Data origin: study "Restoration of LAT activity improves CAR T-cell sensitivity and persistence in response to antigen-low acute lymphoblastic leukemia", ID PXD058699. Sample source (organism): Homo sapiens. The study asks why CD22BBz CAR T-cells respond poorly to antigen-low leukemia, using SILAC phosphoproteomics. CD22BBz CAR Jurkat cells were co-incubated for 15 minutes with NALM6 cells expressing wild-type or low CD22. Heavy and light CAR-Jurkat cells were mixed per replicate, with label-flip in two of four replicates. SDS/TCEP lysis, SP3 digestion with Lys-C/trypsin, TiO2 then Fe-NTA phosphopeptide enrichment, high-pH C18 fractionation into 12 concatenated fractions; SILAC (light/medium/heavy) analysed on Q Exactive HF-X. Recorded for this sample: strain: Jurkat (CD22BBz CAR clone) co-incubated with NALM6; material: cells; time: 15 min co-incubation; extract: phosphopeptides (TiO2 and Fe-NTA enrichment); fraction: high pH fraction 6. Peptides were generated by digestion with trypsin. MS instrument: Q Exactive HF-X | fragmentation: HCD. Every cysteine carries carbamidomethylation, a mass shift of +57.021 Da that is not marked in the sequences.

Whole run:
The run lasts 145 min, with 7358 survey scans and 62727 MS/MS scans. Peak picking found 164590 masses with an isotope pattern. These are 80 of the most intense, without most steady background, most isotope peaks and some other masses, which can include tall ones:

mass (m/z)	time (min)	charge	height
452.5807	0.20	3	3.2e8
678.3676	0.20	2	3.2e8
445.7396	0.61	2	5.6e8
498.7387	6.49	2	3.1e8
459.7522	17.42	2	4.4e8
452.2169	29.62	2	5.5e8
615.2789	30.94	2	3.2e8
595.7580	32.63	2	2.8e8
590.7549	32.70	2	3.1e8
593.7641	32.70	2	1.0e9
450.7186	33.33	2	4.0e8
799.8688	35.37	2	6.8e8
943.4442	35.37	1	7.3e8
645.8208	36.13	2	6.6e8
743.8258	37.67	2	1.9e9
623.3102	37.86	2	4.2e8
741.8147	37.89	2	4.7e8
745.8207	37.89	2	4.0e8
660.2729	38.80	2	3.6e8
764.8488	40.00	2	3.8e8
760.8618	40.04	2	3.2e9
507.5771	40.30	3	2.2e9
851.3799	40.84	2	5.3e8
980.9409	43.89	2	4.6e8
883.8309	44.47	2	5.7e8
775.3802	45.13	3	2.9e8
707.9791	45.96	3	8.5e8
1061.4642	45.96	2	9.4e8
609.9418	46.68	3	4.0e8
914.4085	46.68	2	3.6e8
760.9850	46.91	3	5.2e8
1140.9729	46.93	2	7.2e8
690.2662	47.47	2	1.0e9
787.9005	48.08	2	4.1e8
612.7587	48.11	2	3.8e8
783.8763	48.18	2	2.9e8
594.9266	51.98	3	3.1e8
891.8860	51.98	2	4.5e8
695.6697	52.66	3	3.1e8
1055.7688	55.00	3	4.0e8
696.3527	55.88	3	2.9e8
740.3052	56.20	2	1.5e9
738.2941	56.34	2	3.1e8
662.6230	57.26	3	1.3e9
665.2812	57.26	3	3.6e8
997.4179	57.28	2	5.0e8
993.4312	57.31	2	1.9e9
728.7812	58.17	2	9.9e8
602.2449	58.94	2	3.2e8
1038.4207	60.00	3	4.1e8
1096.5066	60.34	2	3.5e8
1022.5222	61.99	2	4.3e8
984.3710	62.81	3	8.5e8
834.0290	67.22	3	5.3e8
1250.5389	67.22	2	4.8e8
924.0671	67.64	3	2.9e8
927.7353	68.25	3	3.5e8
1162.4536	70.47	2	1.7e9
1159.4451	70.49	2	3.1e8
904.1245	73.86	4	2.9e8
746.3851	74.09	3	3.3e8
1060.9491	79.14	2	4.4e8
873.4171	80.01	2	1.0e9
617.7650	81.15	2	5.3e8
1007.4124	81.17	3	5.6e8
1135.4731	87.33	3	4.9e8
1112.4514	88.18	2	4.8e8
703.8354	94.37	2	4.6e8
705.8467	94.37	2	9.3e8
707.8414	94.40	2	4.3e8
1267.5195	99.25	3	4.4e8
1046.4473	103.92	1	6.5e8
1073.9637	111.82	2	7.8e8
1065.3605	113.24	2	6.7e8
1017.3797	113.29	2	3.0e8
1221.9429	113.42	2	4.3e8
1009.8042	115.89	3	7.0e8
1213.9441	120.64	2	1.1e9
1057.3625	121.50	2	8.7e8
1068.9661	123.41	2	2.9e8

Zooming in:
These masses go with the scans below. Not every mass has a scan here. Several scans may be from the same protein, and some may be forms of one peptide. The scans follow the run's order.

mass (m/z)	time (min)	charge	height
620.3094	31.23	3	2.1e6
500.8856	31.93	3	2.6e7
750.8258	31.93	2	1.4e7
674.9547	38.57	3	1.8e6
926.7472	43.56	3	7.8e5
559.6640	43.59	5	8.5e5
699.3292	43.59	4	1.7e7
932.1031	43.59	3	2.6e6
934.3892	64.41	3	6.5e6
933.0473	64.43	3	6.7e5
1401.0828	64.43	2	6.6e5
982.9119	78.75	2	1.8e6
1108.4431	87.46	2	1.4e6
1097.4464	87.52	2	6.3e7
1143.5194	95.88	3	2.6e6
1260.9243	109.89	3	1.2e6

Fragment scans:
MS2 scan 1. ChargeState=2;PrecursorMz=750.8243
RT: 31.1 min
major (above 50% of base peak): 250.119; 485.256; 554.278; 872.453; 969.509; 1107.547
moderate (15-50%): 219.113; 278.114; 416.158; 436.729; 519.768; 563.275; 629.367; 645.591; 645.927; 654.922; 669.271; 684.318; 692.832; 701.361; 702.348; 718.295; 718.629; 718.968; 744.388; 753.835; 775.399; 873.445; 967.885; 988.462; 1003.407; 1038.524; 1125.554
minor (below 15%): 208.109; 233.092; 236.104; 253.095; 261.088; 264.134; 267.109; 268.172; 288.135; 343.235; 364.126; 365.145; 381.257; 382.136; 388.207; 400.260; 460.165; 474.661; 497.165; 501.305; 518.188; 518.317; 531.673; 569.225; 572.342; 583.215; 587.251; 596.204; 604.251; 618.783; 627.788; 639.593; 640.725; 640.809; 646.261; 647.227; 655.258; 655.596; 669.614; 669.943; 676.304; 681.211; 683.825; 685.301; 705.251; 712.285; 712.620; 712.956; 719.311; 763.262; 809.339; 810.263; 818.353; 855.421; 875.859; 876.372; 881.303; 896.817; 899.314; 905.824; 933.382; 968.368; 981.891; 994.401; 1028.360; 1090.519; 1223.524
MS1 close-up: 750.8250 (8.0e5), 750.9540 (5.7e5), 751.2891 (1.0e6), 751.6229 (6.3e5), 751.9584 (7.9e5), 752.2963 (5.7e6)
Ion assignments:
* 268.17 = y2+ +SR[Label:13C(6)]
* 381.26 = y3+ +L
* 518.32 = y4+ +H
* 775.40 = y6+ +PC
* 388.21 = y6++
* 872.45 = y7+ +P
* 436.73 = y7++
* 969.51 = y8+ +P
* 485.26 = y8++
* 1223.52 = y10+ +SS[Phospho]
* 278.11 = b2+ +NY
* 365.15 = b3+ +S
* 855.42 = y7-NH3+
* 1038.52 = y9-H3PO4+
* 519.77 = y9-H3PO4++
* 1125.55 = y10-H3PO4+
* 563.28 = y10-H3PO4++
* 685.30 = y11-NH3++
* 261.09 = b2-NH3+
* 250.12 = a2+
Sequences that fit:
#1 NYSS[Phospho]PPPCHLSR[Label:13C(6)] | high
From: Transcriptional repressor NF-X1 (NFX1, Q12986)

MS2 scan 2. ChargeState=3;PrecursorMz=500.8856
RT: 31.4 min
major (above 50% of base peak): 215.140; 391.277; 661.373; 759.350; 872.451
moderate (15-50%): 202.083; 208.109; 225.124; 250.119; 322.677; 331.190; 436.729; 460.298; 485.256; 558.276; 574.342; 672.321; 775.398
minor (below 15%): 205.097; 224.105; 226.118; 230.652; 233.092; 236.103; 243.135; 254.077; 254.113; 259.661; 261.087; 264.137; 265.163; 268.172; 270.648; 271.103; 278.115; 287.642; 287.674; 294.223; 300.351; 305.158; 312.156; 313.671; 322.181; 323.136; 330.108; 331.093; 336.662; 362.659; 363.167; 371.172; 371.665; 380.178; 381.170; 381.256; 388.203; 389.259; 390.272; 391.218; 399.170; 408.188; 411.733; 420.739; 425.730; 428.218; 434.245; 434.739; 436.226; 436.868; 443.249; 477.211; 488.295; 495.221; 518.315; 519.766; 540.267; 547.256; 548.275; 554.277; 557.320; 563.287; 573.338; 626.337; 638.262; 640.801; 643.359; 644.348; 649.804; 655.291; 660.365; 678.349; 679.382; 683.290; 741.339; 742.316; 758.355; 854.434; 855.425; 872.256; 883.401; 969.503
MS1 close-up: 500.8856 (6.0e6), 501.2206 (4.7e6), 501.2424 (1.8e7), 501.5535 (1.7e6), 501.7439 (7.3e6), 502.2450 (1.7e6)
Same neutral mass as scan 1, at another charge and at about the same time. The peaks in common include scan 1's y3+, y4+, y6+, y6++, y7+, y7++, y8+ and y8++.
Ion assignments:
* 268.17 = y2+ +SR[Label:13C(6)]
* 381.26 = y3+ +L
* 518.32 = y4+ +H
* 259.66 = y4++
* 678.35 = y5+ +C
* 775.40 = y6+ +P
* 388.20 = y6++
* 872.45 = y7+ +P
* 436.73 = y7++
* 969.50 = y8+ +P
* 485.26 = y8++
* 278.12 = b2+ +NY
* 854.43 = y7-H2O+
* 855.43 = y7-NH3+
* 428.22 = y7-NH3++
* 519.77 = y9-H3PO4++
* 563.29 = y10-H3PO4++
* 261.09 = b2-NH3+
* 250.12 = a2+
Sequences that fit:
#1 NYSS[Phospho]PPPCHLSR[Label:13C(6)] | fairly high
#2 NYS[Phospho]SPPPCHLSR[Label:13C(6)] | very low
Too few site-determining ions to place the modification firmly.
From: Transcriptional repressor NF-X1 (NFX1, Q12986)

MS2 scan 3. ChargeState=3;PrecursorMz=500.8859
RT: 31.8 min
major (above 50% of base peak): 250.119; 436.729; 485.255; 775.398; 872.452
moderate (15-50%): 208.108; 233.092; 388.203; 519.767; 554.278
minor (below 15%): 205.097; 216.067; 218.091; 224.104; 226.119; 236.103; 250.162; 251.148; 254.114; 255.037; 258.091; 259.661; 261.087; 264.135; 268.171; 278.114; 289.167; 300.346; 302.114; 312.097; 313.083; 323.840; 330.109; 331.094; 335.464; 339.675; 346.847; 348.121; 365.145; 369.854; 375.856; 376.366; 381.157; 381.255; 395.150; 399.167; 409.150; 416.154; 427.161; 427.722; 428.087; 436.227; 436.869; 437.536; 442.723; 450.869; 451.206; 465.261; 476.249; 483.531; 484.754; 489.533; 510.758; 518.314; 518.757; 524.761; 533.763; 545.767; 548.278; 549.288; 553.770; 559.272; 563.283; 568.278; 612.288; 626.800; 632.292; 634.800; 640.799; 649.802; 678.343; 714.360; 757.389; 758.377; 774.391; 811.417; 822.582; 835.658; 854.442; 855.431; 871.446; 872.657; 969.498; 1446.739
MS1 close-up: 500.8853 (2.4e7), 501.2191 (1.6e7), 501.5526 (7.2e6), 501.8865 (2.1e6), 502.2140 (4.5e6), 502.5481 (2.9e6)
Same precursor as scan 2 and at about the same time. Recurring here: that scan's y4++, y5+, y6+, y6++, y7+, y7++, y8+ and y8++.
Ion assignments:
* 268.17 = y2+ +SR[Label:13C(6)]
* 381.26 = y3+ +L
* 518.31 = y4+ +H
* 259.66 = y4++
* 678.34 = y5+ +C
* 339.68 = y5++
* 775.40 = y6+ +P
* 388.20 = y6++
* 872.45 = y7+ +P
* 436.73 = y7++
* 969.50 = y8+ +P
* 485.26 = y8++
* 278.11 = b2+ +NY
* 365.15 = b3+ +S
* 250.16 = y2-H2O+
* 251.15 = y2-NH3+
* 757.39 = y6-H2O+
* 758.38 = y6-NH3+
* 854.44 = y7-H2O+
* 855.43 = y7-NH3+
* 427.72 = y7-H2O++
* 476.25 = y8-H2O++
* 519.77 = y9-H3PO4++
* 563.28 = y10-H3PO4++
* 261.09 = b2-NH3+
* 348.12 = b3-NH3+
* 250.12 = a2+
* 255.04 = SS[Phospho] internal
* 258.09 = PC internal
* 395.15 = PCH internal
Sequences that fit:
#1 NYSS[Phospho]PPPCHLSR[Label:13C(6)] | high
From: Transcriptional repressor NF-X1 (NFX1, Q12986)

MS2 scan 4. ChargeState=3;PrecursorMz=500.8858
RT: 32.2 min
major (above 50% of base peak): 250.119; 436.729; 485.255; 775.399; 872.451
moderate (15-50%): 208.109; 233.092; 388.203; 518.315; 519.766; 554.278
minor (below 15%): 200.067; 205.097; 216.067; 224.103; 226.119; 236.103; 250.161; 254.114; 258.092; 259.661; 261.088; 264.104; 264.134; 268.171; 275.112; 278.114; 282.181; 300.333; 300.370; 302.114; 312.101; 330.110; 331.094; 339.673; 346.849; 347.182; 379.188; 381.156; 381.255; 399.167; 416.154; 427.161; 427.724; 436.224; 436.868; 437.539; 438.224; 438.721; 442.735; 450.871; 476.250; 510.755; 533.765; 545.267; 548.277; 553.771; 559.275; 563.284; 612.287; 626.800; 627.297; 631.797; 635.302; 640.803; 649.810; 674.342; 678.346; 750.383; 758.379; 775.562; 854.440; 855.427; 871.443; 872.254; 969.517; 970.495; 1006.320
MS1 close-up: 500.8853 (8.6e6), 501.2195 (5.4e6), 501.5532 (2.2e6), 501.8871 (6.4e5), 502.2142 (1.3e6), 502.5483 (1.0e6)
Same precursor as scan 3 and at about the same time. Shared peaks include that scan's y4++, y5+, y5++, y6+, y6++, y7+, y7++ and y8++.
Ion assignments:
* 268.17 = y2+ +SR[Label:13C(6)]
* 381.26 = y3+ +L
* 518.32 = y4+ +H
* 259.66 = y4++
* 678.35 = y5+ +C
* 339.67 = y5++
* 775.40 = y6+ +P
* 388.20 = y6++
* 872.45 = y7+ +P
* 436.73 = y7++
* 485.26 = y8++ +P
* 278.11 = b2+ +NY
* 250.16 = y2-H2O+
* 758.38 = y6-NH3+
* 854.44 = y7-H2O+
* 855.43 = y7-NH3+
* 427.72 = y7-H2O++
* 476.25 = y8-H2O++
* 519.77 = y9-H3PO4++
* 563.28 = y10-H3PO4++
* 261.09 = b2-NH3+
* 250.12 = a2+
* 258.09 = PC internal
Sequences that fit:
#1 NYSS[Phospho]PPPCHLSR[Label:13C(6)] | fairly high
From: Transcriptional repressor NF-X1 (NFX1, Q12986)

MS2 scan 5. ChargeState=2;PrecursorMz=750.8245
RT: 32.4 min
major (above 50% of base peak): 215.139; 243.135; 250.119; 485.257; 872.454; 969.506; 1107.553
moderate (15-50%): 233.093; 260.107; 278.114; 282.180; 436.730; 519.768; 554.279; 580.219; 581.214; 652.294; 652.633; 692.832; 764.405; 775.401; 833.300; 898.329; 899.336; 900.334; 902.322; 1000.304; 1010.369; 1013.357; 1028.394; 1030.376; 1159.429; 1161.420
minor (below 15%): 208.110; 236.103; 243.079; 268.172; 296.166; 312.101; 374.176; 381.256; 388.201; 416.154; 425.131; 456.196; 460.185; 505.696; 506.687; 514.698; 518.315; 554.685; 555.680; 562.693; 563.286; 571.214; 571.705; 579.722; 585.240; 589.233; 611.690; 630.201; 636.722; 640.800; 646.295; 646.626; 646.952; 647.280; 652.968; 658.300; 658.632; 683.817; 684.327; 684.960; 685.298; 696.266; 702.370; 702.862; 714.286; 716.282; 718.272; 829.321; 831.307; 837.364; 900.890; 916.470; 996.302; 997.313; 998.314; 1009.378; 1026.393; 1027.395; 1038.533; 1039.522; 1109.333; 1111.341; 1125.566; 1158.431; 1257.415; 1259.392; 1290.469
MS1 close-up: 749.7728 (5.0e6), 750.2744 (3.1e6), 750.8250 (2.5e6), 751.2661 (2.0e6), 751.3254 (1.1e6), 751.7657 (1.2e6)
Same precursor as scan 1. The peaks in common include that scan's y3+, y4+, y6+, y6++, y7+, y7++, y8+ and y8++.
Ion assignments:
* 268.17 = y2+ +SR[Label:13C(6)]
* 381.26 = y3+ +L
* 518.32 = y4+ +H
* 775.40 = y6+ +PC
* 388.20 = y6++
* 872.45 = y7+ +P
* 436.73 = y7++
* 969.51 = y8+ +P
* 485.26 = y8++
* 278.11 = b2+ +NY
* 1038.53 = y9-H3PO4+
* 519.77 = y9-H3PO4++
* 1125.57 = y10-H3PO4+
* 563.29 = y10-H3PO4++
* 260.11 = b2-H2O+
* 250.12 = a2+
Sequences that fit:
#1 NYSS[Phospho]PPPCHLSR[Label:13C(6)] | high
From: Transcriptional repressor NF-X1 (NFX1, Q12986)

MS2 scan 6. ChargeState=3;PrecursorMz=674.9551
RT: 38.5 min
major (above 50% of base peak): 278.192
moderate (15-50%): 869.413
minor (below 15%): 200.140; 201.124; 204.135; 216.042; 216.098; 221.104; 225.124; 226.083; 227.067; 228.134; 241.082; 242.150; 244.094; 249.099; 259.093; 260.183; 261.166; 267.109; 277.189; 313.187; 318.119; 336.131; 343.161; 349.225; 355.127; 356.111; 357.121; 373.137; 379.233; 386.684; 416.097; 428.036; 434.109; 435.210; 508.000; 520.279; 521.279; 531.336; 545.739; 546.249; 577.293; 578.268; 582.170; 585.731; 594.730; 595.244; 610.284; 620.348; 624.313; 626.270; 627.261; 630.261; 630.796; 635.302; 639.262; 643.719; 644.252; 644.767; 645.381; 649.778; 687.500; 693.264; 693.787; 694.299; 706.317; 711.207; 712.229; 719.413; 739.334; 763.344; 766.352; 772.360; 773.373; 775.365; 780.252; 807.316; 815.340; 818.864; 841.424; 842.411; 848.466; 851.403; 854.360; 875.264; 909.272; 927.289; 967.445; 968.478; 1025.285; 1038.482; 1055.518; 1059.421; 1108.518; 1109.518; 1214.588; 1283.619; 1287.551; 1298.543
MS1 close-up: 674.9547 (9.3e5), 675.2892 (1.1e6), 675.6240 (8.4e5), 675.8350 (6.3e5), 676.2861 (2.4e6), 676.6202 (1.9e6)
Ion assignments:
* 278.19 = y2+ +PR[Label:13C(6)]
* 521.28 = y5+ +GAD
* 620.35 = y6+ +V
* 719.41 = y7+ +V
* 848.47 = y8+ +E
* 267.11 = b2+ +EH
* 434.11 = b3+ +S[Phospho]
* 260.18 = y2-H2O+
* 261.17 = y2-NH3+
* 249.10 = b2-H2O+
* 336.13 = b3-H3PO4+
* 416.10 = b3-H2O+
* 643.72 = b10-H2O++
* 807.32 = b14-NH3++
* 228.13 = VGA internal
* 244.09 = GAD internal
* 343.16 = VGAD internal
Sequences that fit:
#1 EHS[Phospho]PSES[Phospho]EK[Label:2H(4)]EVVGADPR[Label:13C(6)] | low
#2 EHS[Phospho]PS[Phospho]ESEK[Label:2H(4)]EVVGADPR[Label:13C(6)] | low
Too few site-determining ions to place the modification firmly.
From: Transcriptional repressor NF-X1 (NFX1, Q12986)

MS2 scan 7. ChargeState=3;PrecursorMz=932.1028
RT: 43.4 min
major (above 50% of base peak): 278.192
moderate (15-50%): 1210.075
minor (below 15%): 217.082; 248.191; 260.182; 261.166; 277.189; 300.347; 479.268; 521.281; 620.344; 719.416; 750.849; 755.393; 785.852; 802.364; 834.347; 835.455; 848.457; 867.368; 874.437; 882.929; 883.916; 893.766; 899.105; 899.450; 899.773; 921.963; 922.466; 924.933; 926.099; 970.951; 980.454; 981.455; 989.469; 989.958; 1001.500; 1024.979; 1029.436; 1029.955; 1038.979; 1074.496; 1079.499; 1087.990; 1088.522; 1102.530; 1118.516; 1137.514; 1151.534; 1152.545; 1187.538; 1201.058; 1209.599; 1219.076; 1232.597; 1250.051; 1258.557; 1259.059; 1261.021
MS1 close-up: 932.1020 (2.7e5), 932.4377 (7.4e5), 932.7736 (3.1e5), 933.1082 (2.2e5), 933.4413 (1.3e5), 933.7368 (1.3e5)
Ion assignments:
* 278.19 = y2+ +PR[Label:13C(6)]
* 521.28 = y5+ +GAD
* 620.34 = y6+ +V
* 719.42 = y7+ +V
* 848.46 = y8+ +E
* 755.39 = y14++
* 217.08 = b2+ +SE
* 981.46 = b9+
* 1118.52 = b10+ +H
* 1087.99 = b19++
* 1137.51 = b20++ +V
* 1259.06 = b23++ +GAD
* 260.18 = y2-H2O+
* 261.17 = y2-NH3+
* 1187.54 = b11-H3PO4+
* 924.93 = b17-H3PO4++
* 1029.44 = b18-H2O++
* 1088.52 = b20-H3PO4++
* 1152.55 = b22-H3PO4++
* 1210.08 = b23-H3PO4++
* 1250.05 = b23-H2O++
* 899.45 = precursor-H3PO4+++
* 926.10 = precursor-H2O+++
Sequences that fit:
#1 SESGTDLR[Label:13C(6)]EHS[Phospho]PSESEK[Label:2H(4)]EVVGADPR[Label:13C(6)] | fairly high
From: Transcriptional repressor NF-X1 (NFX1, Q12986)

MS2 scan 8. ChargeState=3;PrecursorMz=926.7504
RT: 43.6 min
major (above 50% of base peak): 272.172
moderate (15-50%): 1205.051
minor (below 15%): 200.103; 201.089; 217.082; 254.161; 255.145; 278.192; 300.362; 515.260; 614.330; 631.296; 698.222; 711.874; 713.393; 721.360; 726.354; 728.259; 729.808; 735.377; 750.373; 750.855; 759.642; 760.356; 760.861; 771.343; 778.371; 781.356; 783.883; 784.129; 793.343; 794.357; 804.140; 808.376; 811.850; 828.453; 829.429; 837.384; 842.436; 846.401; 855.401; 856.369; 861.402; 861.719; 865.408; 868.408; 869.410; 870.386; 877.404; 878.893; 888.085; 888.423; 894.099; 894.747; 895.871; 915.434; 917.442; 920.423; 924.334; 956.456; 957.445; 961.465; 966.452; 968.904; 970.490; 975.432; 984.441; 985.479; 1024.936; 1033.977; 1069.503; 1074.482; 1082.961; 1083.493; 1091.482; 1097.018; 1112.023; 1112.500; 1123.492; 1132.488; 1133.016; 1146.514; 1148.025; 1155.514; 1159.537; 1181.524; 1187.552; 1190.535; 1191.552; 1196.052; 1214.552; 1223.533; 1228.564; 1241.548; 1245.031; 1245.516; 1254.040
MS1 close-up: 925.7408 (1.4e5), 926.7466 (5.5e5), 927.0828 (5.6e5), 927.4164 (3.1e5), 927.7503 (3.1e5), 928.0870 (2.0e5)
Ion assignments:
* 272.17 = y2+ +PR
* 515.26 = y5+ +GAD
* 614.33 = y6+ +V
* 713.39 = y7+ +V
* 842.44 = y8+ +E
* 750.37 = y14++
* 217.08 = b2+ +SE
* 846.40 = b8+
* 975.43 = b9+ +E
* 1112.50 = b10+ +H
* 968.90 = b17++
* 1082.96 = b19++ +EV
* 1132.49 = b20++ +V
* 1254.04 = b23++ +GAD
* 254.16 = y2-H2O+
* 255.15 = y2-NH3+
* 957.45 = b9-H2O+
* 1181.52 = b11-H3PO4+
* 984.44 = b18-H3PO4++
* 1033.98 = b19-H3PO4++
* 1083.49 = b20-H3PO4++
* 1123.49 = b20-H2O++
* 1112.02 = b21-H3PO4++
* 1205.05 = b23-H3PO4++
* 1245.03 = b23-H2O++
* 1245.52 = b23-NH3++
* 894.10 = precursor-H3PO4+++
Sequences that fit:
#1 SESGTDLREHS[Phospho]PSESEKEVVGADPR | medium
From: Transcriptional repressor NF-X1 (NFX1, Q12986), if the peptide is right

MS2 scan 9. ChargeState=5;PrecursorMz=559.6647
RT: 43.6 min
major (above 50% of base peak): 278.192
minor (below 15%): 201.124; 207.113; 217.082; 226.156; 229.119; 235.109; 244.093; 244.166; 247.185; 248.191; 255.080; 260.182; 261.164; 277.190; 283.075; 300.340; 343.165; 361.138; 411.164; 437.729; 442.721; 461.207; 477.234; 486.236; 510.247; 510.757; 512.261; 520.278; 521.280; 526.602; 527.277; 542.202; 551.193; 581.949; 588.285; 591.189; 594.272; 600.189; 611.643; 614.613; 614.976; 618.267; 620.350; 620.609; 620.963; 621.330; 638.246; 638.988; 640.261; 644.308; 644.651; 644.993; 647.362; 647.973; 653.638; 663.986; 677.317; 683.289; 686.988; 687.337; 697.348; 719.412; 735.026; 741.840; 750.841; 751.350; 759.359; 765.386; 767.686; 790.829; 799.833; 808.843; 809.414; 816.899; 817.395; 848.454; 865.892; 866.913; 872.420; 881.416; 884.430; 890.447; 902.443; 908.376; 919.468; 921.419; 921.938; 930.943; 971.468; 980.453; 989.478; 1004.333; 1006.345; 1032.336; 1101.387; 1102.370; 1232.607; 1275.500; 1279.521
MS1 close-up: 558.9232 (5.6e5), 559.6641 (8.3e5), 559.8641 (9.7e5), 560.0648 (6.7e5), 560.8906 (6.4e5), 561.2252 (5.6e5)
Same neutral mass as scan 7, at another charge and at about the same time. Shared peaks include that scan's b2+, y2+, y5+, y6+, y7+ and y8+.
Ion assignments:
* 278.19 = y2+ +PR[Label:13C(6)]
* 521.28 = y5+ +GAD
* 620.35 = y6+ +V
* 719.41 = y7+ +V
* 848.45 = y8+ +E
* 217.08 = b2+ +SE
* 361.14 = b4+ +SG
* 799.83 = b14++
* 260.18 = y2-H2O+
* 261.16 = y2-NH3+
* 594.27 = b11-H3PO4++
* 750.84 = b14-H3PO4++
* 790.83 = b14-H2O++
* 201.12 = DL-CO internal
* 229.12 = DL internal
* 244.09 = GAD internal
* 343.17 = VGAD internal
Sequences that fit:
#1 SESGTDLR[Label:13C(6)]EHS[Phospho]PSESEK[Label:2H(4)]EVVGADPR[Label:13C(6)] | medium
#2 SESGT[Phospho]DLR[Label:13C(6)]EHSPSESEK[Label:2H(4)]EVVGADPR[Label:13C(6)] | very low
Too few site-determining ions to place the modification firmly.
From: Transcriptional repressor NF-X1 (NFX1, Q12986)

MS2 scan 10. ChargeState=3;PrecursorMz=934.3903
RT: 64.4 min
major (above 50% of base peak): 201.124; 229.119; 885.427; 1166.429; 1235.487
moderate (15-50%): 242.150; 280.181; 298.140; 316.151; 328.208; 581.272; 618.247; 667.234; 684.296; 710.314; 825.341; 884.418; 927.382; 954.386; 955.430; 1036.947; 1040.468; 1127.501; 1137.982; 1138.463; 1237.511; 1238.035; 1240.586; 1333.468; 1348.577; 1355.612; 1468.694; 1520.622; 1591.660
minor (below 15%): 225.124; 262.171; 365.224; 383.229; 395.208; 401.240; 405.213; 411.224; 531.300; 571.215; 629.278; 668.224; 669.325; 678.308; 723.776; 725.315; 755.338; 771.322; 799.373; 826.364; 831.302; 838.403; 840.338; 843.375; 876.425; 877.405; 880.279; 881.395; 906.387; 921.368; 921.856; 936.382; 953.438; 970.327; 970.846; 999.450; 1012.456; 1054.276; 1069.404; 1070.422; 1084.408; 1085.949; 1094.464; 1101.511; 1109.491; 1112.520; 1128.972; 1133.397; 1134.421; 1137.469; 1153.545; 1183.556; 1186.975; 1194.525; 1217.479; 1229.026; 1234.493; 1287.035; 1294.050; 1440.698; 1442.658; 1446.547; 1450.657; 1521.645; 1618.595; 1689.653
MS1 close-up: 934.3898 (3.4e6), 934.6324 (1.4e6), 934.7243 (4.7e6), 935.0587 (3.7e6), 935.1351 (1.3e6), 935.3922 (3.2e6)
Ion assignments:
* 280.18 = y2+ +EK[Label:2H(4)]
* 395.21 = y3+ +D
* 581.27 = y5+ +GE
* 710.31 = y6+ +E
* 825.34 = y7+ +D
* 954.39 = y8+ +E
* 1069.40 = y9+ +D
* 1333.47 = y11+ +PS[Phospho]
* 667.23 = y11++
* 1446.55 = y12+ +L
* 723.78 = y12++
* 1618.60 = y14+ +GD
* 1689.65 = y15+ +A
* 1085.95 = y20++
* 1186.98 = y22++ +SD
* 1287.04 = y24++ +SL
* 229.12 = b2+ +VE
* 316.15 = b3+ +S
* 999.45 = b10+
* 1112.52 = b11+ +I
* 1183.56 = b12+ +A
* 1240.59 = b13+ +G
* 1355.61 = b14+ +D
* 678.31 = b14++
* 1468.69 = b15+ +L
* 262.17 = y2-H2O+
* 936.38 = y8-H2O+
* 1235.49 = y11-H3PO4+
* 618.25 = y11-H3PO4++
* 1348.58 = y12-H3PO4+
* 1520.62 = y14-H3PO4+
* 1591.66 = y15-H3PO4+
* 1036.95 = y20-H3PO4++
* 1094.46 = y21-H3PO4++
* 1137.98 = y22-H3PO4++
* 1194.53 = y23-H3PO4++
* 1234.49 = y23-H2O++
* 1238.04 = y24-H3PO4++
* 298.14 = b3-H2O+
* 411.22 = b4-H2O+
* 201.12 = a2+
* 1440.70 = a15+
* 242.15 = IAG internal
Sequences that fit:
#1 VESLSDGSSHIAGDLPS[Phospho]DEDEGEDEK[Label:2H(4)] | high
From: Zinc finger and BTB domain-containing protein 18 (ZBTB18, Q99592)

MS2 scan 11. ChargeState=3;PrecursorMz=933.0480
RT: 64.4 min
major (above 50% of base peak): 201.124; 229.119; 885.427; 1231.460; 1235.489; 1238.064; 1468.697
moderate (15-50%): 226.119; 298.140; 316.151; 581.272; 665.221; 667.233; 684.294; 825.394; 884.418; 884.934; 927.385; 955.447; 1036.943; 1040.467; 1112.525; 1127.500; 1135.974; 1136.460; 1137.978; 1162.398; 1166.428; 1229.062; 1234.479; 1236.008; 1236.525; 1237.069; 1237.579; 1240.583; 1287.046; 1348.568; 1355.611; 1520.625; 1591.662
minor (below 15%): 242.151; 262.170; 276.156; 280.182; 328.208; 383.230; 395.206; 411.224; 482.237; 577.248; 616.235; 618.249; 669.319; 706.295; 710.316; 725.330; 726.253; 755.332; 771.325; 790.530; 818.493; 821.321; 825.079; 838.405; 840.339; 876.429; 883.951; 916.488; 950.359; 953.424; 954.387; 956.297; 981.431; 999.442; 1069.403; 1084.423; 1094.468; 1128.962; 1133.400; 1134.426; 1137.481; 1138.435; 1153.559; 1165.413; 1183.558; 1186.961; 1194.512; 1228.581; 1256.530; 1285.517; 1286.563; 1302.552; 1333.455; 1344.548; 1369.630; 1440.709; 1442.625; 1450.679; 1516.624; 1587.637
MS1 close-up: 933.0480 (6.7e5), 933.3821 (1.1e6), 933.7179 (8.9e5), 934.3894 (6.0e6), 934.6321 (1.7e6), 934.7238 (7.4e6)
Against scan 10, this peptide measures about 4.03 Da lighter. Recurring here: scan 10's b2+, b3+, b10+, b11+, b12+, b13+, b14+ and b15+. Moved by the same mass: that scan's y2+ to 276.16, y5+ to 577.25, y6+ to 706.30, y7+ to 821.32, y8+ to 950.36.
Ion assignments:
* 276.16 = y2+ +EK
* 577.25 = y5+ +GED
* 706.30 = y6+ +E
* 821.32 = y7+ +D
* 950.36 = y8+ +E
* 665.22 = y11++ +PS[Phospho]D
* 229.12 = b2+ +VE
* 316.15 = b3+ +S
* 999.44 = b10+
* 1112.53 = b11+ +I
* 1183.56 = b12+ +A
* 1240.58 = b13+ +G
* 1355.61 = b14+ +D
* 1468.70 = b15+ +L
* 1231.46 = y11-H3PO4+
* 616.24 = y11-H3PO4++
* 1344.55 = y12-H3PO4+
* 1587.64 = y15-H3PO4+
* 1135.97 = y22-H3PO4++
* 298.14 = b3-H2O+
* 411.22 = b4-H2O+
* 981.43 = b10-H2O+
* 1450.68 = b15-H2O+
* 201.12 = a2+
* 1440.71 = a15+
* 242.15 = IAG internal
Sequences that fit:
#1 VESLSDGSSHIAGDLPS[Phospho]DEDEGEDEK | high
From: Zinc finger and BTB domain-containing protein 18 (ZBTB18, Q99592)

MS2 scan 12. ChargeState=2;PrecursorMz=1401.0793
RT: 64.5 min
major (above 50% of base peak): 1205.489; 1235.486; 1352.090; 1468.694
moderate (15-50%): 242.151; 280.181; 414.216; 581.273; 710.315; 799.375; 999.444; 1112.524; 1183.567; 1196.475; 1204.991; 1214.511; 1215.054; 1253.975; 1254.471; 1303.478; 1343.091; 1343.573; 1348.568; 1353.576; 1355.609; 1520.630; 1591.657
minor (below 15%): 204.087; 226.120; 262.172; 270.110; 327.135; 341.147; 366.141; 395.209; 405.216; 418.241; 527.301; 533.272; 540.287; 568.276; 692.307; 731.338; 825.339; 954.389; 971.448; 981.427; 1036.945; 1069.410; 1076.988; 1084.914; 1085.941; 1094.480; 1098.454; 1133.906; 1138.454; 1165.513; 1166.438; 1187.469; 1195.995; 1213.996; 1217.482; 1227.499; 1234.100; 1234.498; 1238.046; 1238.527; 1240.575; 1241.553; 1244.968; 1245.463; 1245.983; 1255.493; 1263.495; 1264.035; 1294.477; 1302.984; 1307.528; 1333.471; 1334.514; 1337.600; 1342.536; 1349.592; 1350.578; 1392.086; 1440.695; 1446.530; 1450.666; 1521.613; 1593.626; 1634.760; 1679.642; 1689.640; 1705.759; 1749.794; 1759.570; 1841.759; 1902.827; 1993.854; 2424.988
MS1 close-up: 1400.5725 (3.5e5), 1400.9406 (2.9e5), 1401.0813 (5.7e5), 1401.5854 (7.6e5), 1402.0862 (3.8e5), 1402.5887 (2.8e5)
The same neutral mass as scan 10, at another charge and at about the same time. Shared peaks include scan 10's y6+, y7+, y8+, y9+, y11+, y12+, y15+ and y20++.
Ion assignments:
* 280.18 = y2+ +EK[Label:2H(4)]
* 395.21 = y3+ +D
* 581.27 = y5+ +GE
* 710.32 = y6+ +E
* 825.34 = y7+ +D
* 954.39 = y8+ +E
* 1069.41 = y9+ +D
* 1333.47 = y11+ +PS[Phospho]
* 1446.53 = y12+ +L
* 1689.64 = y15+ +AGD
* 1085.94 = y20++
* 999.44 = b10+
* 1112.52 = b11+ +I
* 1183.57 = b12+ +A
* 1240.58 = b13+ +G
* 1355.61 = b14+ +D
* 1468.69 = b15+ +L
* 262.17 = y2-H2O+
* 692.31 = y6-H2O+
* 1138.45 = y10-H3PO4+
* 1235.49 = y11-H3PO4+
* 1348.57 = y12-H3PO4+
* 1520.63 = y14-H3PO4+
* 1591.66 = y15-H3PO4+
* 1036.95 = y20-H3PO4++
* 1094.48 = y21-H3PO4++
* 1234.50 = y23-H2O++
* 1238.05 = y24-H3PO4++
* 1342.54 = y25-H2O++
* 981.43 = b10-H2O+
* 1337.60 = b14-H2O+
* 1450.67 = b15-H2O+
* 1634.76 = b17-H3PO4+
* 1749.79 = b18-H3PO4+
* 1993.85 = b20-H3PO4+
* 971.45 = a10+
* 1440.70 = a15+
* 1352.09 = precursor-H3PO4++
* 1392.09 = precursor-H2O++
* 242.15 = IAG internal
Sequences that fit:
#1 VESLSDGSSHIAGDLPS[Phospho]DEDEGEDEK[Label:2H(4)] | high
From: Zinc finger and BTB domain-containing protein 18 (ZBTB18, Q99592)

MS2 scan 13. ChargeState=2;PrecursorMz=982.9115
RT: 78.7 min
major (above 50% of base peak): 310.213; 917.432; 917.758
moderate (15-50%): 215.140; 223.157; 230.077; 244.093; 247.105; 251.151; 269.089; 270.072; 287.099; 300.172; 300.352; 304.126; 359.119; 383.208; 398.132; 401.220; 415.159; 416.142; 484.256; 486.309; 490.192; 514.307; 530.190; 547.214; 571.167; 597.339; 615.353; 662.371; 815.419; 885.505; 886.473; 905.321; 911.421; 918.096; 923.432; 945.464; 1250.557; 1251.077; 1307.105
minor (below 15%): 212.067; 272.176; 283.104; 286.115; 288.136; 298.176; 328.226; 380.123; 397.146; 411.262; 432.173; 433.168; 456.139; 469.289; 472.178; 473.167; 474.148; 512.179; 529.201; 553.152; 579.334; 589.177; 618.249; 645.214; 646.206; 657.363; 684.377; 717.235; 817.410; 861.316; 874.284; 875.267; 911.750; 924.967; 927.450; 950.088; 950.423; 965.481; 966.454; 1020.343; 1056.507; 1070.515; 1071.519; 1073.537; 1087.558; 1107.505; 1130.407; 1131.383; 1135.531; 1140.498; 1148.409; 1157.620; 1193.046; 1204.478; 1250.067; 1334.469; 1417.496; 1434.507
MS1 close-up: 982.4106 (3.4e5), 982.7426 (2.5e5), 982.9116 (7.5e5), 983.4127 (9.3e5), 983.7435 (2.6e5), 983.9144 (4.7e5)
Ion assignments:
* 247.11 = y2+ +NN
* 304.13 = y3+ +G
* 433.17 = y4+ +E
* 490.19 = y5+ +G
* 547.21 = y6+ +G
* 1020.34 = y10+
* 1148.41 = y11+ +Q
* 215.14 = b2+ +LT
* 328.23 = b3+ +L
* 514.31 = b4+ +W
* 615.35 = b5+ +T
* 817.41 = b7+ +SD
* 945.46 = b8+ +Q
* 1073.54 = b9+ +Q
* 230.08 = y2-NH3+
* 286.12 = y3-H2O+
* 287.10 = y3-NH3+
* 415.16 = y4-H2O+
* 416.14 = y4-NH3+
* 472.18 = y5-H2O+
* 473.17 = y5-NH3+
* 529.20 = y6-H2O+
* 530.19 = y6-NH3+
* 645.21 = y7-NH3+
* 874.28 = y9-H2O+
* 875.27 = y9-NH3+
* 1130.41 = y11-H2O+
* 1131.38 = y11-NH3+
* 1434.51 = y14-NH3+
* 310.21 = b3-H2O+
* 597.34 = b5-H2O+
* 684.38 = b6-H2O+
* 927.45 = b8-H2O+
* 1056.51 = b9-NH3+
* 486.31 = a4+
* 244.09 = GGE internal
* 359.12 = QDD internal
* 383.21 = TLW-H2O internal
* 401.22 = TLW internal
* 432.17 = TSDQ internal
* 474.15 = QDDD internal
Sequences that fit:
#1 LTLWTSDQQDDDGGEGNN | high
From: 14-3-3 protein gamma (YWHAG, P61981)

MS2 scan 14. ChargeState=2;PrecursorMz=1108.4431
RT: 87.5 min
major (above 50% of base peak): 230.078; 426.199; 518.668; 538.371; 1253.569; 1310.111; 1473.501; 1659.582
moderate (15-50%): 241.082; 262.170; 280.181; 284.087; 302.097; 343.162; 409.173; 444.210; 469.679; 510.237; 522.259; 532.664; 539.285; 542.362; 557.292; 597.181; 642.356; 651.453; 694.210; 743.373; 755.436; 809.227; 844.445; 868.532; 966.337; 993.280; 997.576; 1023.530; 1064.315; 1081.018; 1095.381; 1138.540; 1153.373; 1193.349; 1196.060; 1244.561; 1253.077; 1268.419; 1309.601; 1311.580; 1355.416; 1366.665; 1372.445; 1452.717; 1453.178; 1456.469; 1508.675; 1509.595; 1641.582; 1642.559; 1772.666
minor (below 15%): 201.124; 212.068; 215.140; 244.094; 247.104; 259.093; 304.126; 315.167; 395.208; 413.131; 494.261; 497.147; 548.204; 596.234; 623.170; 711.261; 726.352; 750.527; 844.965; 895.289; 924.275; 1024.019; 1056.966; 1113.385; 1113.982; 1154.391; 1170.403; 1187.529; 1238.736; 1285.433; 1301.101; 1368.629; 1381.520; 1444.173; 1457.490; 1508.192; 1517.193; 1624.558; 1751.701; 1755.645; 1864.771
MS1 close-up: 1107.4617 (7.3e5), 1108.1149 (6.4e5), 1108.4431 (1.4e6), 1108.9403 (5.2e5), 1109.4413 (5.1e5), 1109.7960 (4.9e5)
Ion assignments:
* 247.10 = y2+ +NN
* 304.13 = y3+ +G
* 1170.40 = y11+
* 1372.45 = y13+ +SD
* 1473.50 = y14+ +T
* 1659.58 = y15+ +W
* 1772.67 = y16+ +L
* 230.08 = b2+ +DN
* 343.16 = b3+ +L
* 444.21 = b4+ +T
* 557.29 = b5+ +L
* 743.37 = b6+ +W
* 1153.37 = y11-NH3+
* 1355.42 = y13-NH3+
* 1456.47 = y14-NH3+
* 1641.58 = y15-H2O+
* 1642.56 = y15-NH3+
* 1755.65 = y16-NH3+
* 212.07 = b2-H2O+
* 426.20 = b4-H2O+
* 539.29 = b5-H2O+
* 726.35 = b6-NH3+
* 315.17 = a3+
* 244.09 = GGE internal
Sequences that fit:
#1 DNLTLWTSDQQDDDGGEGNN with a sodium ion in place of a proton (+21.982 Da) (unlocalised) | fairly high
From: 14-3-3 protein gamma (YWHAG, P61981)

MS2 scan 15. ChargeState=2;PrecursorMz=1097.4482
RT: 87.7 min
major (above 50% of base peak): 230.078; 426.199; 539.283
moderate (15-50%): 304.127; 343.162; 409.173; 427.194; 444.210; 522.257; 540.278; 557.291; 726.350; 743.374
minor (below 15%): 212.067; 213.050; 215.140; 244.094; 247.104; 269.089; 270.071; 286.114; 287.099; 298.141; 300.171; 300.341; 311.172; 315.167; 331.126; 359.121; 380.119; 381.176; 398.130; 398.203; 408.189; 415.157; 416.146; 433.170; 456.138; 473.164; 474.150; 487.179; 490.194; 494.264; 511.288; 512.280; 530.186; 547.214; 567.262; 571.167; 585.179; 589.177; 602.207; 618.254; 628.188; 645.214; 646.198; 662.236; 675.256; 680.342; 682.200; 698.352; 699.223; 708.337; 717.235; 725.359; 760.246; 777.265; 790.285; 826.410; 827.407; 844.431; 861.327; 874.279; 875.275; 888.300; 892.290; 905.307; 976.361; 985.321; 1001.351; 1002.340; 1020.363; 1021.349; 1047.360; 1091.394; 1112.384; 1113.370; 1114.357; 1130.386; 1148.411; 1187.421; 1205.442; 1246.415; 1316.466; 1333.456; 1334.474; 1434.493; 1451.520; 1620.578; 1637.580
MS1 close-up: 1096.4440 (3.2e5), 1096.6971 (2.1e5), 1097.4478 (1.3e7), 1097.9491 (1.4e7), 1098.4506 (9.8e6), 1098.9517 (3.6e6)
Relative to scan 14, this peptide measures about 21.99 Da lighter. The peaks in common include scan 14's b2+, b3+, b4+, b5+, b6+, y2+ and y3+. Shifted by that mass: scan 14's y11+ to 1148.41, y14+ to 1451.52, y15+ to 1637.58.
Ion assignments:
* 247.10 = y2+ +NN
* 304.13 = y3+ +G
* 433.17 = y4+ +E
* 490.19 = y5+ +G
* 547.21 = y6+ +G
* 662.24 = y7+ +D
* 777.27 = y8+ +D
* 892.29 = y9+ +D
* 1020.36 = y10+ +Q
* 1148.41 = y11+ +Q
* 1451.52 = y14+ +TSD
* 1637.58 = y15+ +W
* 230.08 = b2+ +DN
* 343.16 = b3+ +L
* 444.21 = b4+ +T
* 557.29 = b5+ +L
* 743.37 = b6+ +W
* 844.43 = b7+ +T
* 286.11 = y3-H2O+
* 287.10 = y3-NH3+
* 415.16 = y4-H2O+
* 416.15 = y4-NH3+
* 473.16 = y5-NH3+
* 530.19 = y6-NH3+
* 645.21 = y7-NH3+
* 760.25 = y8-NH3+
* 874.28 = y9-H2O+
* 875.28 = y9-NH3+
* 1002.34 = y10-H2O+
* 1130.39 = y11-H2O+
* 1246.42 = y12-NH3+
* 1333.46 = y13-NH3+
* 1434.49 = y14-NH3+
* 1620.58 = y15-NH3+
* 212.07 = b2-H2O+
* 213.05 = b2-NH3+
* 426.20 = b4-H2O+
* 539.28 = b5-H2O+
* 725.36 = b6-H2O+
* 726.35 = b6-NH3+
* 826.41 = b7-H2O+
* 827.41 = b7-NH3+
* 315.17 = a3+
* 215.14 = LT internal
* 244.09 = DQ internal
* 300.17 = LW internal
* 331.13 = SDQ internal
* 359.12 = QDD internal
* 474.15 = QDDD internal
* 487.18 = DQQD internal
Sequences that fit:
#1 DNLTLWTSDQQDDDGGEGNN | high
From: 14-3-3 protein gamma (YWHAG, P61981)

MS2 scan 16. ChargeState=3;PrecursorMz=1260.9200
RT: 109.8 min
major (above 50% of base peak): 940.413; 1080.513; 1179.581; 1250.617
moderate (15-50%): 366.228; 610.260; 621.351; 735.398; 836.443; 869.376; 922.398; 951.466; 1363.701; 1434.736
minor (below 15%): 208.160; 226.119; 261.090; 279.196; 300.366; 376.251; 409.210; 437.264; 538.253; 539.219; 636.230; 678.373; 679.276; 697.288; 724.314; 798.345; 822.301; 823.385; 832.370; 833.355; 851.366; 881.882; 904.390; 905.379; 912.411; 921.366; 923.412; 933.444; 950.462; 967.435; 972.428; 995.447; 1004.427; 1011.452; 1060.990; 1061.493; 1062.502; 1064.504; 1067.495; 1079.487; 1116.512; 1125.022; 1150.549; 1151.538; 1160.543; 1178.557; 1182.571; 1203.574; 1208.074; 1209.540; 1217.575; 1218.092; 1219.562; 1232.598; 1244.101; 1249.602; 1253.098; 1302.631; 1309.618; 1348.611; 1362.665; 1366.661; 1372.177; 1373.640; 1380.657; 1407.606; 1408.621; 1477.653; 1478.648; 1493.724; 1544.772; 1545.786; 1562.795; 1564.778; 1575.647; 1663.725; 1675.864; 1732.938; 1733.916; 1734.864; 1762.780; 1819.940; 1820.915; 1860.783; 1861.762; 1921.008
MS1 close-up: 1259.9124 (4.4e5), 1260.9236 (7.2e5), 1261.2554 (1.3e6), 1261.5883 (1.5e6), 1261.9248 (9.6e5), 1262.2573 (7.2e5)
Ion assignments:
* 208.16 = y2+ +GK[Label:2H(4)]
* 279.20 = y3+ +A
* 366.23 = y4+ +S
* 437.26 = y5+ +A
* 621.35 = y7+ +PS
* 678.37 = y8+ +G
* 735.40 = y9+ +G
* 836.44 = y10+ +T
* 951.47 = y11+ +D
* 1080.51 = y12+ +E
* 1179.58 = y13+ +V
* 1250.62 = y14+ +A
* 1363.70 = y15+ +L
* 1434.74 = y16+ +A
* 1562.80 = y17+ +Q
* 1675.86 = y18+ +L
* 1819.94 = y20+ +SG
* 1232.60 = y26++
* 539.22 = b6+
* 610.26 = b7+ +A
* 697.29 = b8+ +S
* 798.35 = b9+ +T
* 869.38 = b10+ +A
* 940.41 = b11+ +A
* 1150.55 = b13+ +PL
* 1575.65 = b16+ +S[Phospho]EE
* 1860.78 = b19+ +GEV
* 1209.54 = b25++
* 1062.50 = y12-H2O+
* 1544.77 = y17-H2O+
* 1545.79 = y17-NH3+
* 1372.18 = y29-H3PO4++
* 679.28 = b8-H2O+
* 851.37 = b10-H2O+
* 922.40 = b11-H2O+
* 1219.56 = b14-H3PO4+
* 1348.61 = b15-H3PO4+
* 1477.65 = b16-H3PO4+
* 1663.73 = b18-H3PO4+
* 832.37 = b18-H3PO4++
* 1762.78 = b19-H3PO4+
* 1060.99 = b23-H3PO4++
* 1125.02 = b24-H3PO4++
* 1160.54 = b25-H3PO4++
* 1366.66 = b29-H3PO4++
* 636.23 = PLS[Phospho]EE internal
* 1061.49 = b23-H3PO4++ 13C
* 1478.65 = b16-H3PO4+ 13C
Sequences that fit:
#1 GHGDTAASTAAPLS[Phospho]EEGEVTSGLQALAVEDTGGPSASAGK[Label:2H(4)] | high
From: PAXIP1-associated glutamate-rich protein 1 (PAGR1, Q9BTK6)

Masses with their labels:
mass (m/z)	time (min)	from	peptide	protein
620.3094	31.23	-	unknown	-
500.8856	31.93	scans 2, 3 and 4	NYSS[Phospho]PPPCHLSR[Label:13C(6)]	NFX1
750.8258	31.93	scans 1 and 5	NYSS[Phospho]PPPCHLSR[Label:13C(6)]	NFX1
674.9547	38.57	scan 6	EHS[Phospho]PSES[Phospho]EK[Label:2H(4)]EVVGADPR[Label:13C(6)] (site uncertain)	NFX1
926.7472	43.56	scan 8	SESGTDLREHS[Phospho]PSESEKEVVGADPR (uncertain)	NFX1, if the peptide is right
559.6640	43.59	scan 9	SESGTDLR[Label:13C(6)]EHS[Phospho]PSESEK[Label:2H(4)]EVVGADPR[Label:13C(6)] (site uncertain)	NFX1
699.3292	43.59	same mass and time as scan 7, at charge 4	SESGTDLR[Label:13C(6)]EHS[Phospho]PSESEK[Label:2H(4)]EVVGADPR[Label:13C(6)]	NFX1
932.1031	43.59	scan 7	SESGTDLR[Label:13C(6)]EHS[Phospho]PSESEK[Label:2H(4)]EVVGADPR[Label:13C(6)]	NFX1
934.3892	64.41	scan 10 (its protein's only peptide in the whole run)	VESLSDGSSHIAGDLPS[Phospho]DEDEGEDEK[Label:2H(4)]	ZBTB18 (rests on one peptide)
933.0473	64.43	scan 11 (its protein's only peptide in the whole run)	VESLSDGSSHIAGDLPS[Phospho]DEDEGEDEK	ZBTB18 (rests on one peptide)
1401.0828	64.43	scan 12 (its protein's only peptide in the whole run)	VESLSDGSSHIAGDLPS[Phospho]DEDEGEDEK[Label:2H(4)]	ZBTB18 (rests on one peptide)
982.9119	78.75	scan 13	LTLWTSDQQDDDGGEGNN	YWHAG
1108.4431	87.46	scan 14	DNLTLWTSDQQDDDGGEGNN plus a sodium ion in place of a proton (+21.982 Da), site not determined	YWHAG
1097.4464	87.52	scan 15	DNLTLWTSDQQDDDGGEGNN	YWHAG
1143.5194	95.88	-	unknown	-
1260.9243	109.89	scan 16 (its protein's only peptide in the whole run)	GHGDTAASTAAPLS[Phospho]EEGEVTSGLQALAVEDTGGPSASAGK[Label:2H(4)]	PAGR1 (rests on one peptide)

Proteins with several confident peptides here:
- Scans 1, 2, 3, 4, 5, 6, 7 and 9: 3 peptides of Transcriptional repressor NF-X1 (NFX1, Q12986). These scans cover residues 47-58 and 140-164 of its 1120 residues. Scan 8 may belong here too.
- Scans 13, 14 and 15: 2 peptides of 14-3-3 protein gamma (YWHAG, P61981). These scans cover residues 228-247 of its 247 residues.